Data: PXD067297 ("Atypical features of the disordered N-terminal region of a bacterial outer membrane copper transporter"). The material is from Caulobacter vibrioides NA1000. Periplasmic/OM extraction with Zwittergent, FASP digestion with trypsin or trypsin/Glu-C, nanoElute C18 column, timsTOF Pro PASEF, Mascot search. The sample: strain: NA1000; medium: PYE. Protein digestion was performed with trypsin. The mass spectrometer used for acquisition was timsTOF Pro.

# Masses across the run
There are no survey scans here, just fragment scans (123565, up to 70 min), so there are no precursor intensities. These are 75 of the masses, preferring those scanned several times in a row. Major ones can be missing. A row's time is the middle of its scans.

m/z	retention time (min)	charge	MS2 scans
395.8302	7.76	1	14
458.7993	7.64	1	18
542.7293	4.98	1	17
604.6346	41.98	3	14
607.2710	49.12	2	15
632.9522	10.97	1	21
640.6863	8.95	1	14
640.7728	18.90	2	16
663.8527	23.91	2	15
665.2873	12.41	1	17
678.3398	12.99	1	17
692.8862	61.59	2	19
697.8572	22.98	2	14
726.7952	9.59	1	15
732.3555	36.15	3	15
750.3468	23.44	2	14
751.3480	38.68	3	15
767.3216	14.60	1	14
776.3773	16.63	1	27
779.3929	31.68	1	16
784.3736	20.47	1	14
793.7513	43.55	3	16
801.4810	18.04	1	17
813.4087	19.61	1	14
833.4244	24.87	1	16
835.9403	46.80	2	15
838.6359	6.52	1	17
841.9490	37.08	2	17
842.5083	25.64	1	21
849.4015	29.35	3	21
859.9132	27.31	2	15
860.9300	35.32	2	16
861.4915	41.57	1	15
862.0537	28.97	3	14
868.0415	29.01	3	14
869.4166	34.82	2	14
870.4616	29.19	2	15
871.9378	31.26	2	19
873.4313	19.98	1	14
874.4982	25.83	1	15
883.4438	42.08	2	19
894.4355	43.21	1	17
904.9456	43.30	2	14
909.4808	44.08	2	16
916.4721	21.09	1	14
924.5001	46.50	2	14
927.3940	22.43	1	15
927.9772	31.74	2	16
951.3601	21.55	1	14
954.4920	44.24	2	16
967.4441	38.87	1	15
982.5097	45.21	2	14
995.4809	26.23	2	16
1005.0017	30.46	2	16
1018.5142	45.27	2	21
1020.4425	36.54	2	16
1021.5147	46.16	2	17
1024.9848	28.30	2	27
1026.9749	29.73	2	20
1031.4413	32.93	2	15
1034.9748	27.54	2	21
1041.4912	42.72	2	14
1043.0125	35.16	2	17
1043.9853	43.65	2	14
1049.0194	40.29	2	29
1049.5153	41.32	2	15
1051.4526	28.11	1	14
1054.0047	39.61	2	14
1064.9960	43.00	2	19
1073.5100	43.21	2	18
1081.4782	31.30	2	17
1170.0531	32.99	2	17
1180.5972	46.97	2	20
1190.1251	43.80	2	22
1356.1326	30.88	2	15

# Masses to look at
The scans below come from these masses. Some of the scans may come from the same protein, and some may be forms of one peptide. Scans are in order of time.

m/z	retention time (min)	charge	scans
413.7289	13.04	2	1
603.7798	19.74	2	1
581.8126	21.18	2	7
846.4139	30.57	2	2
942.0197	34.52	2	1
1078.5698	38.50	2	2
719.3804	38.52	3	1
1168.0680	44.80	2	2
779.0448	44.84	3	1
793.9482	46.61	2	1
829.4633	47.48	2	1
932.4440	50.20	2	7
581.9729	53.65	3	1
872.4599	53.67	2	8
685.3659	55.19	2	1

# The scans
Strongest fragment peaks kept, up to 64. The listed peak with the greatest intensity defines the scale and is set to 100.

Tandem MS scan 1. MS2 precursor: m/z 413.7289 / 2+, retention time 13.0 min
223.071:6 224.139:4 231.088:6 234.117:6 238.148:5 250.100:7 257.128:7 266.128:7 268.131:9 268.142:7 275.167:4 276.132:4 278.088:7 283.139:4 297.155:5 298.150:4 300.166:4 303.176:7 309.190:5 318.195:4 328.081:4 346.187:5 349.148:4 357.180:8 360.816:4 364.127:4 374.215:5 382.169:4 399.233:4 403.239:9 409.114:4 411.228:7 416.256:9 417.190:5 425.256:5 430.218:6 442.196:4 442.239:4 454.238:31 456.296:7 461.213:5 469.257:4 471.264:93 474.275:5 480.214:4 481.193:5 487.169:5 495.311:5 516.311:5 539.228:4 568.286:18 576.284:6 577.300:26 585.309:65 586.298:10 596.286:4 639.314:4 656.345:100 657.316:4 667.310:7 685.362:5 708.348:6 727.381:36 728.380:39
Potential peptides:
1. VAANPAQR, probability 0.99
From: Uncharacterized protein (CCNA_00519, A0A0H3C615)
Peak assignments:
656.35,y6
471.26,y4
585.31,y5
727.38,y7
454.24,y4-NH3
568.29,y5-NH3
303.18,y2
374.22,y3
297.16,PAQ internal
224.14,b3-H2O
639.31,y6-NH3
283.14,ANP internal

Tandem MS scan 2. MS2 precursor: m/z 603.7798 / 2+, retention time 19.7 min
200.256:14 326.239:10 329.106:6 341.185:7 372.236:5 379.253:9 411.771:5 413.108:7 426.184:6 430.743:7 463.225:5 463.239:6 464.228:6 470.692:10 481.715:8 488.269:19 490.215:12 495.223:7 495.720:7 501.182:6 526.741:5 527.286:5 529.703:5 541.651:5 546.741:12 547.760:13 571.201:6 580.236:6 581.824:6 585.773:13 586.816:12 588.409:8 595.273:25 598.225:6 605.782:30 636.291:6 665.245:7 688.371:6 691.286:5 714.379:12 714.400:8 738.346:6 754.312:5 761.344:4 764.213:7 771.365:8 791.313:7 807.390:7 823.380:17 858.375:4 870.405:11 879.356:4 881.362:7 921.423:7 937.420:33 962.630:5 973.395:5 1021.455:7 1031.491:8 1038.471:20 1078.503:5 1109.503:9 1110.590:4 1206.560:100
Potential peptides:
1. PATNSC[Carbamidomethyl]LNMAK, probability 0.99
From: Uncharacterized protein (CCNA_00519, A0A0H3C615)
Peak assignments:
1206.56,precursor
937.42,y8
595.27,precursor-NH3++
1038.47,y9
823.38,y7
546.74,y10-NH3++
1109.50,y10
1021.46,y9-NH3
463.24,y4
858.38,b8

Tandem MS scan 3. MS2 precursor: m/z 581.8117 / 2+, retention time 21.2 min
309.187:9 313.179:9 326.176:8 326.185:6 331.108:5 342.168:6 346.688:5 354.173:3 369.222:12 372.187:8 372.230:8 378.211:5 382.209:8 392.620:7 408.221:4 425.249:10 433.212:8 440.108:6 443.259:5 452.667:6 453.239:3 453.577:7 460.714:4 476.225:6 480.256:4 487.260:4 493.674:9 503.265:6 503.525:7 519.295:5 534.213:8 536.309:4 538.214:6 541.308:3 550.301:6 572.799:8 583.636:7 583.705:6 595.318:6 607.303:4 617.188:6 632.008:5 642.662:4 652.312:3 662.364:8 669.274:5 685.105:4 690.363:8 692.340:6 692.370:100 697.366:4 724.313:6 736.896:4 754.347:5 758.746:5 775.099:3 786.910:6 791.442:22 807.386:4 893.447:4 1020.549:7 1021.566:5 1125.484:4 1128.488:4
Potential peptides:
1. AAGATVPPEPPR, probability 0.90
From: Uncharacterized protein (CCNA_00519, A0A0H3C615)
Peak assignments:
692.37,y6
791.44,y7
369.22,y3
572.80,precursor-H2O++
372.19,b5
1020.55,y10
595.32,y5
550.30,b7-H2O
346.69,y6++
480.26,y4-H2O
354.17,b5-H2O
453.24,b6-H2O

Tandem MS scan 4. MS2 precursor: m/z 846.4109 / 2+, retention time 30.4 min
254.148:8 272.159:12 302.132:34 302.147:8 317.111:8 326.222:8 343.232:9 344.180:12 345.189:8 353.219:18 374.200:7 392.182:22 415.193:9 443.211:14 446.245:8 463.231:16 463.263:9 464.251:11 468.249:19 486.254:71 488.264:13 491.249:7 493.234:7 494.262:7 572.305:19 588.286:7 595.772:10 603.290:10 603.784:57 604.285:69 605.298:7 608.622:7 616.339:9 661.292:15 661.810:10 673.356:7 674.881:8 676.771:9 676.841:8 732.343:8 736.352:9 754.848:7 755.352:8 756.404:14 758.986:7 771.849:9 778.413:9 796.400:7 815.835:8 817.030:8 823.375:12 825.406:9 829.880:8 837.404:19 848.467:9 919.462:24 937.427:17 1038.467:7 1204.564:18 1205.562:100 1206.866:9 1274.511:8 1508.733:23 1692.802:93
Against scan 2, this peptide measures about 485.26 Da heavier. Recurring here: that scan's y4, y7, y8 and y9.
Potential peptides:
1. ALSVDPATNSC[Carbamidomethyl]LNMAK, probability 0.99
From: Uncharacterized protein (CCNA_00519, A0A0H3C615)
Peak assignments:
486.25,b5
604.29,y11++ isotope
603.78,y11++
302.13,SVD internal
468.25,b5-H2O
837.40,precursor-H2O++
353.22,b4-H2O
937.43,y8
463.23,y4
661.29,y12++
823.38,y7
272.16,b3
736.35,y6
254.15,b3-H2O
1038.47,y9

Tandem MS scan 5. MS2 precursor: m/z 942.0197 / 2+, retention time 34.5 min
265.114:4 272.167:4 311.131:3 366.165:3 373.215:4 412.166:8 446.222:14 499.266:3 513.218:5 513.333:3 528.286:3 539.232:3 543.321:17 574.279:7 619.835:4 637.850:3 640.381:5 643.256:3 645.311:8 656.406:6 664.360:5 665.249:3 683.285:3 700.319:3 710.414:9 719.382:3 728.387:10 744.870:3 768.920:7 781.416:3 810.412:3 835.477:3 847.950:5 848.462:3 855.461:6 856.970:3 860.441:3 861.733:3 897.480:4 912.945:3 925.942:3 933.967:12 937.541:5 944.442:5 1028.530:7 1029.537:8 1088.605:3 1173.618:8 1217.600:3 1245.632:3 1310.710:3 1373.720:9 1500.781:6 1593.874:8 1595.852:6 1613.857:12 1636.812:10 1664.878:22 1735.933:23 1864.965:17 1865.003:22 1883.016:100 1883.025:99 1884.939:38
Potential peptides:
1. VAVLQQASTGGQSLGLTPR, probability 0.85
2. something else, probability 0.15
From: Uncharacterized protein (CCNA_00519, A0A0H3C615)
Peak assignments:
1883.03,precursor
543.32,y5
1613.86,y16
710.41,b7
1173.62,y12
1593.87,b17-H2O
1595.85,y16-H2O
1500.78,y15
656.41,y6
847.95,y17-H2O++
373.22,y3
272.17,y2
856.97,y17++
848.46,y17-NH3++

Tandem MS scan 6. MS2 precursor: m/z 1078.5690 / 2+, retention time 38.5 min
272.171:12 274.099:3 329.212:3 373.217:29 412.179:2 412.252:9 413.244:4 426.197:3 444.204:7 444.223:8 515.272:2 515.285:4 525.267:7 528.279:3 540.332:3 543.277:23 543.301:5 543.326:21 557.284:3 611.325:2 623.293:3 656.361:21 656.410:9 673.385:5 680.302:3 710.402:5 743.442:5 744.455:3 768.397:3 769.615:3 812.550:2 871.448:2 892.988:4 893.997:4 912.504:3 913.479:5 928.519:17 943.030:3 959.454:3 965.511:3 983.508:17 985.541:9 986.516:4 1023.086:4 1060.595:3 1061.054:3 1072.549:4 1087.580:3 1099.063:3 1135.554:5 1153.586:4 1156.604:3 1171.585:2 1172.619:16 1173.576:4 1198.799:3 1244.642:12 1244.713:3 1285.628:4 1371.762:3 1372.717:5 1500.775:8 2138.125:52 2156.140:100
Against scan 5, this peptide measures about 273.10 Da heavier. Recurring here: that scan's y2, y3, y5, y6 and y15. Moved by the same mass: that scan's b7 to 983.51 (b10 here).
Potential peptides:
1. SADVAVLQQASTGGQSLGLTPR, probability 0.99
From: Uncharacterized protein (CCNA_00519, A0A0H3C615)
Peak assignments:
2156.14,precursor
373.22,y3
543.28,b6
543.33,y5
656.36,b7
928.52,y9
983.51,b10
272.17,y2
1244.64,y13
985.54,y10
412.25,AVLQ internal
656.41,y6
1500.78,y15
444.20,b5
525.27,b6-H2O
1372.72,y14
743.44,y7
1153.59,b12-H2O
515.29,a6
1285.63,b14
1156.60,y12-NH3
274.10,b3
965.51,b10-H2O
426.20,b5-H2O
1171.59,b12

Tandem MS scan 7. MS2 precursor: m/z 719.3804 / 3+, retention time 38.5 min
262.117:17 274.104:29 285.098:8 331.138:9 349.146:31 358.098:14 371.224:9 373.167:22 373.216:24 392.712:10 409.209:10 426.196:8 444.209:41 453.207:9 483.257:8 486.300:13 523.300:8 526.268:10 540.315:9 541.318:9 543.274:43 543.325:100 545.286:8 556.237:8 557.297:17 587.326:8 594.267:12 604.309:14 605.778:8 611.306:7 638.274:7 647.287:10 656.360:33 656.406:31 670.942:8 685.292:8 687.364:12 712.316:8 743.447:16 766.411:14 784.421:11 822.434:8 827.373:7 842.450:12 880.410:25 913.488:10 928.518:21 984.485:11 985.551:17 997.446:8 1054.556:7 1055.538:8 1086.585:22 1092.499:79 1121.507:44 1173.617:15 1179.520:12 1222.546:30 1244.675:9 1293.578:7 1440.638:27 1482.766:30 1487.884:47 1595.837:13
The same neutral mass as scan 6, at another charge and at about the same time. Recurring here: scan 6's b6, b7, y3, y5, y6, y7, y9 and y10.
Potential peptides:
1. SADVAVLQQASTGGQSLGLTPR, probability 0.99
From: Uncharacterized protein (CCNA_00519, A0A0H3C615)
Peak assignments:
543.33,y5
543.27,b6
444.21,b5
656.36,b7
656.41,y6
1482.77,y15-H2O
274.10,b3
373.22,y3
373.17,b4
1086.59,y11
928.52,y9
985.55,y10
743.45,y7
1173.62,y12
766.41,b8-H2O
486.30,y4
1595.84,y16-H2O
784.42,b8
1244.68,y13
426.20,b5-H2O
587.33,y12++

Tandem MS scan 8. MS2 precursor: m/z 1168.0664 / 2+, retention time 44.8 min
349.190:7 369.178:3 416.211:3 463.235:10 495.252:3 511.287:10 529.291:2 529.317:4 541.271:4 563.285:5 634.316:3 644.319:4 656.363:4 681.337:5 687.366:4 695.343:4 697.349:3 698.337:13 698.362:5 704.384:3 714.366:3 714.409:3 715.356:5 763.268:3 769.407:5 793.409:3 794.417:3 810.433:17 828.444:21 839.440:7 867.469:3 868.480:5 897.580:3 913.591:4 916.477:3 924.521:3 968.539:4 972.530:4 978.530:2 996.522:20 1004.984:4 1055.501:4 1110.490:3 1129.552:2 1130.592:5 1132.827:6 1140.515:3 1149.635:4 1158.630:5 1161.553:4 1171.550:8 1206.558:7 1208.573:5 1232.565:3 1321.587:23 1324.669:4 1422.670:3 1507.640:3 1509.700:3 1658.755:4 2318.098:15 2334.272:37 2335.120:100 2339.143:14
Potential peptides:
1. NLTSIDALSVDPATNSC[Carbamidomethyl]LNMAK, probability 0.90
From: Uncharacterized protein (CCNA_00519, A0A0H3C615)
Peak assignments:
2335.12,precursor
1321.59,y12
828.44,b8
996.52,b10-H2O
810.43,b8-H2O
698.34,b7-NH3
511.29,b5-H2O
463.24,y4
349.19,y3
1206.56,y11
715.36,b7
644.32,b6
687.37,a7
416.21,b4
697.35,b7-H2O
529.29,b5
1129.55,b11

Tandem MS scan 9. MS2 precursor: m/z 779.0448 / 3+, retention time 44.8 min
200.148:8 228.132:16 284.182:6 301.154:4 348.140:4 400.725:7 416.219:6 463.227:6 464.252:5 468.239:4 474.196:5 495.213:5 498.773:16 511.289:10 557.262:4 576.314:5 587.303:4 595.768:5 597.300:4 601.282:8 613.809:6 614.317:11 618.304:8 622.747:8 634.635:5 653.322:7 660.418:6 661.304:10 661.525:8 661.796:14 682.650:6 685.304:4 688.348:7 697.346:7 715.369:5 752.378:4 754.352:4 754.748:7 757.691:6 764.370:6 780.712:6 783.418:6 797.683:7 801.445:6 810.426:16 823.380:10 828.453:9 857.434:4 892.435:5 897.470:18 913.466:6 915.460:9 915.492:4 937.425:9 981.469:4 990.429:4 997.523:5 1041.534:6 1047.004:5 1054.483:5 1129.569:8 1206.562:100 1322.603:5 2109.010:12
Same neutral mass as scan 8, in a different charge state and at about the same time. Shared peaks include scan 8's b4, b7, b8, b11, y4 and y11.
Potential peptides:
1. NLTSIDALSVDPATNSC[Carbamidomethyl]LNMAK, probability 0.99
From: Uncharacterized protein (CCNA_00519, A0A0H3C615)
Peak assignments:
1206.56,y11
897.47,b9-H2O
228.13,b2
810.43,b8-H2O
823.38,y7
661.30,y12++
511.29,b5-H2O
828.45,b8
937.43,y8
1129.57,b11
697.35,b7-H2O
416.22,b4
463.23,y4
997.52,b10-NH3
576.31,y5
715.37,b7
1054.48,y20++
915.49,b9
754.35,y14++

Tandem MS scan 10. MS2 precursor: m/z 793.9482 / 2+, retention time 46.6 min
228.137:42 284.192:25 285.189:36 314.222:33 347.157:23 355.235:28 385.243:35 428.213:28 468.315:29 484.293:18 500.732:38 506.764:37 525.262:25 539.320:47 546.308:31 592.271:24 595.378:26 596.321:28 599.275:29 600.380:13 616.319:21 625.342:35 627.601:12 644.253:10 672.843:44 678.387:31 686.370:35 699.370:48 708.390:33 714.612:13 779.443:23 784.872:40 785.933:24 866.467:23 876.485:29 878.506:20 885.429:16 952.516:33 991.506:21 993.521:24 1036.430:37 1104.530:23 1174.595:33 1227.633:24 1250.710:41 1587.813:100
Potential peptides:
1. AVLALQDPTFVASVR, probability 0.90
From: Uncharacterized protein (CCNA_00519, A0A0H3C615)
Peak assignments:
678.39,y6
468.32,b5
876.49,y8
355.24,b4
284.19,b3
779.44,y7
991.51,y9

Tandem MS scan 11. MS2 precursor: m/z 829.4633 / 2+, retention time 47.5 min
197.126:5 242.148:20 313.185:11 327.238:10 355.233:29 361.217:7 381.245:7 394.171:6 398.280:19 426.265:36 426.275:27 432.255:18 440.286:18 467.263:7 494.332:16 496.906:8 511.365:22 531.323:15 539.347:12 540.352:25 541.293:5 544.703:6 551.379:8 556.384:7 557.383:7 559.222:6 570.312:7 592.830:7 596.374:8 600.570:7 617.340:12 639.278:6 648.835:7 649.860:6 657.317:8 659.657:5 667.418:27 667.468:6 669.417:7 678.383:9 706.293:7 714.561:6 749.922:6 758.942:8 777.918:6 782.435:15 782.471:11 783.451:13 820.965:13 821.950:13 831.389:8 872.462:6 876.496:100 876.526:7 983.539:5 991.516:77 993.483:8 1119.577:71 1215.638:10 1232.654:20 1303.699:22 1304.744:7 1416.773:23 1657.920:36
Against scan 10, this peptide measures about 71.03 Da heavier. Recurring here: scan 10's y6, y8 and y9. Moved by the same mass: that scan's b4 to 426.28 (b5 here), b5 to 539.35 (b6 here).
Potential peptides:
1. AAVLALQDPTFVASVR, probability 0.99
From: Uncharacterized protein (CCNA_00519, A0A0H3C615)
Peak assignments:
876.50,y8
991.52,y9
1119.58,y10
1657.92,precursor
355.23,b4
426.28,b5
667.42,b7
1416.77,y13
1303.70,y12
1232.65,y11
242.15,b3
432.26,y4
782.44,b8
531.32,y5
820.97,precursor-NH3++
539.35,b6
313.19,ALQ internal
1215.64,y11-NH3
327.24,a4
678.38,y6
361.22,y3
749.92,y14-NH3++

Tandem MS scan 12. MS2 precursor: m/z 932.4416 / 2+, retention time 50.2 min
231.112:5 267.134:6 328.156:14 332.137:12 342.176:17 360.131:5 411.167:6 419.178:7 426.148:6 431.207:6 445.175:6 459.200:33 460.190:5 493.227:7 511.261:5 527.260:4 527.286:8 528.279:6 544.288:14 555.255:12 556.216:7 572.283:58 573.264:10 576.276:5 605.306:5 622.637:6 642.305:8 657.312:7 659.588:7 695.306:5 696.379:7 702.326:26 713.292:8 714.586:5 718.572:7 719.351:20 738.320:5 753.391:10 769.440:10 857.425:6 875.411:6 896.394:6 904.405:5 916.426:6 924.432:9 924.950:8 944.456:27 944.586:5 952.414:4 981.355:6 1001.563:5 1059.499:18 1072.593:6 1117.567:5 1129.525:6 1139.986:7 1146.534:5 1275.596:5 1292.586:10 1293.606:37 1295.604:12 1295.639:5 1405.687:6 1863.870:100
Potential peptides:
1. MVNNIFSNPSYATMFK, probability 0.65
2. something else, probability 0.35
From: Uncharacterized protein (CCNA_00519, A0A0H3C615), if the peptide is right
Peak assignments:
1863.87,precursor
572.28,b5
459.20,b4
944.46,y8
702.33,b6-NH3
719.35,b6
342.18,NNI internal
544.29,a5
555.26,b5-NH3
573.26,y10++
1292.59,y11
1405.69,y12
431.21,a4
231.11,b2

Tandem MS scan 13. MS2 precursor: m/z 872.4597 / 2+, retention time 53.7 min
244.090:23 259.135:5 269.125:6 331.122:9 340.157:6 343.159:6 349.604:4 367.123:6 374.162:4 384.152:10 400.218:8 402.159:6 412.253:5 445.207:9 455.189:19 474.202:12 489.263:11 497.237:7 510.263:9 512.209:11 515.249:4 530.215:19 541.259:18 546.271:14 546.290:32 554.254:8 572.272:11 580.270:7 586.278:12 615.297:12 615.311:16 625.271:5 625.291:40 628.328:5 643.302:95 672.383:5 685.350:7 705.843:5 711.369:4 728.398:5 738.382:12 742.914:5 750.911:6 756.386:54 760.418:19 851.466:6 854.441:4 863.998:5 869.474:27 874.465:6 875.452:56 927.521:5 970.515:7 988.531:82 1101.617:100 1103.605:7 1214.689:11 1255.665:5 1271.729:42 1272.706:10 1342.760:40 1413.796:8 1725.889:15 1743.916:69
Potential peptides:
1. GADSAAGLIIDTIGGDGLK, probability 0.99
From: Uncharacterized protein (CCNA_00519, A0A0H3C615)
Peak assignments:
1101.62,y11
643.30,b8
988.53,y10
1743.92,precursor
875.45,y9
756.39,b9
1271.73,y13
625.29,b8-H2O
1342.76,y14
546.29,y6
869.47,b10
244.09,b3
530.22,b7
455.19,b6-H2O
760.42,y8
615.31,a8
738.38,b9-H2O
489.26,y5
512.21,b7-H2O
1214.69,y12
384.15,b5-H2O
331.12,b4
1413.80,y15
970.52,y10-H2O
750.91,y16++
851.47,b10-H2O
402.16,b5
343.16,IGGD internal
1255.67,b14

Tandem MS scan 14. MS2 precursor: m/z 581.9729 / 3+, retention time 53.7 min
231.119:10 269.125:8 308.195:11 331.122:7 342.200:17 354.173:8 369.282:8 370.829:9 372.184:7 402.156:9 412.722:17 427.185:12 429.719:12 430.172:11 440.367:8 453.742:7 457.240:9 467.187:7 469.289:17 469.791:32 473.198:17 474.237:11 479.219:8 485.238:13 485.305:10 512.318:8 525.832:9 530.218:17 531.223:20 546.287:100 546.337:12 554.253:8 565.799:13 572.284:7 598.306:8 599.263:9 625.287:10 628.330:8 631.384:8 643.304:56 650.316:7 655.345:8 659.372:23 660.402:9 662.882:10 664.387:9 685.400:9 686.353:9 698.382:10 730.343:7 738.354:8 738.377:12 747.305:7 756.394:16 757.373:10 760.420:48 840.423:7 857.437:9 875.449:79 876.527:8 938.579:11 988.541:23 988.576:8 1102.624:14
Same neutral mass as scan 13, in a different charge state and at about the same time. Shared peaks include that scan's b5, b7, b8, b9, y6, y8, y9 and y10.
Potential peptides:
1. GADSAAGLIIDTIGGDGLK, probability 0.99
From: Uncharacterized protein (CCNA_00519, A0A0H3C615)
Peak assignments:
546.29,y6
875.45,y9
643.30,b8
760.42,y8
659.37,y7
988.54,y10
473.20,b6
530.22,b7
342.20,IID internal
756.39,b9
738.38,b9-H2O
429.72,y9-NH3++
625.29,b8-H2O
662.88,y14-H2O++
698.38,y15-H2O++
857.44,y9-H2O
402.16,b5
331.12,b4

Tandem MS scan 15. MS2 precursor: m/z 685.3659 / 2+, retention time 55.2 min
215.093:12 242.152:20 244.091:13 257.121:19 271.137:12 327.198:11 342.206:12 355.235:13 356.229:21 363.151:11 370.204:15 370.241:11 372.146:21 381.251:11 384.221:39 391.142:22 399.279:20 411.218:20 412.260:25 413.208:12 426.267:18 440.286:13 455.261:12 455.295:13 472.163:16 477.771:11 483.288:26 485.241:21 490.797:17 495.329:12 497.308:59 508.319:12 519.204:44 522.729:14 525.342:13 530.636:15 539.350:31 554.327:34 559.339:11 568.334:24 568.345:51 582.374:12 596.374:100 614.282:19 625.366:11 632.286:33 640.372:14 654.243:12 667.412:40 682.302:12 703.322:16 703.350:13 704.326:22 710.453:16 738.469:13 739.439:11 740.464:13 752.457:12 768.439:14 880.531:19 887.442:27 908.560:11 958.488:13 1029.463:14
Potential peptides:
1. GLAVAALAALGAAGDE, probability 0.99
From: Uncharacterized protein (CCNA_00519, A0A0H3C615)
Peak assignments:
596.37,b7
519.20,y6
667.41,b8
632.29,y7
887.44,y10
483.29,b6
412.26,b5
391.14,y4
242.15,b3
614.28,y7-H2O
703.32,y8
958.49,y11
244.09,AGD internal
455.30,a6
355.24,LAVA internal
908.56,b11

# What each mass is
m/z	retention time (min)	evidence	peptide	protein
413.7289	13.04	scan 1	VAANPAQR	Uncharacterized protein (A0A0H3C615)
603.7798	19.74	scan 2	PATNSC[Carbamidomethyl]LNMAK	Uncharacterized protein (A0A0H3C615)
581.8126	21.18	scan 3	AAGATVPPEPPR	Uncharacterized protein (A0A0H3C615)
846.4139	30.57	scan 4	ALSVDPATNSC[Carbamidomethyl]LNMAK	Uncharacterized protein (A0A0H3C615)
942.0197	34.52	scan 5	VAVLQQASTGGQSLGLTPR	Uncharacterized protein (A0A0H3C615)
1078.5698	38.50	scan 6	SADVAVLQQASTGGQSLGLTPR	Uncharacterized protein (A0A0H3C615)
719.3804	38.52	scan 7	SADVAVLQQASTGGQSLGLTPR	Uncharacterized protein (A0A0H3C615)
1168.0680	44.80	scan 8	NLTSIDALSVDPATNSC[Carbamidomethyl]LNMAK	Uncharacterized protein (A0A0H3C615)
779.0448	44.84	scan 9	NLTSIDALSVDPATNSC[Carbamidomethyl]LNMAK	Uncharacterized protein (A0A0H3C615)
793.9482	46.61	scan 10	AVLALQDPTFVASVR	Uncharacterized protein (A0A0H3C615)
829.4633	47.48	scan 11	AAVLALQDPTFVASVR	Uncharacterized protein (A0A0H3C615)
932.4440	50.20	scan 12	MVNNIFSNPSYATMFK (uncertain)	Uncharacterized protein (A0A0H3C615), if the peptide is right
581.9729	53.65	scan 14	GADSAAGLIIDTIGGDGLK	Uncharacterized protein (A0A0H3C615)
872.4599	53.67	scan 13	GADSAAGLIIDTIGGDGLK	Uncharacterized protein (A0A0H3C615)
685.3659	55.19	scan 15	GLAVAALAALGAAGDE	Uncharacterized protein (A0A0H3C615)

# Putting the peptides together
- Scans 1, 2, 3, 4, 5, 6, 7, 8, 9, 10, 11, 13, 14 and 15: 11 peptides of Uncharacterized protein (CCNA_00519, A0A0H3C615). These scans cover residues 102-117, 119-126, 145-163, 210-231, 244-281 and 316-327 of its 358 residues. Scan 12 may belong here too.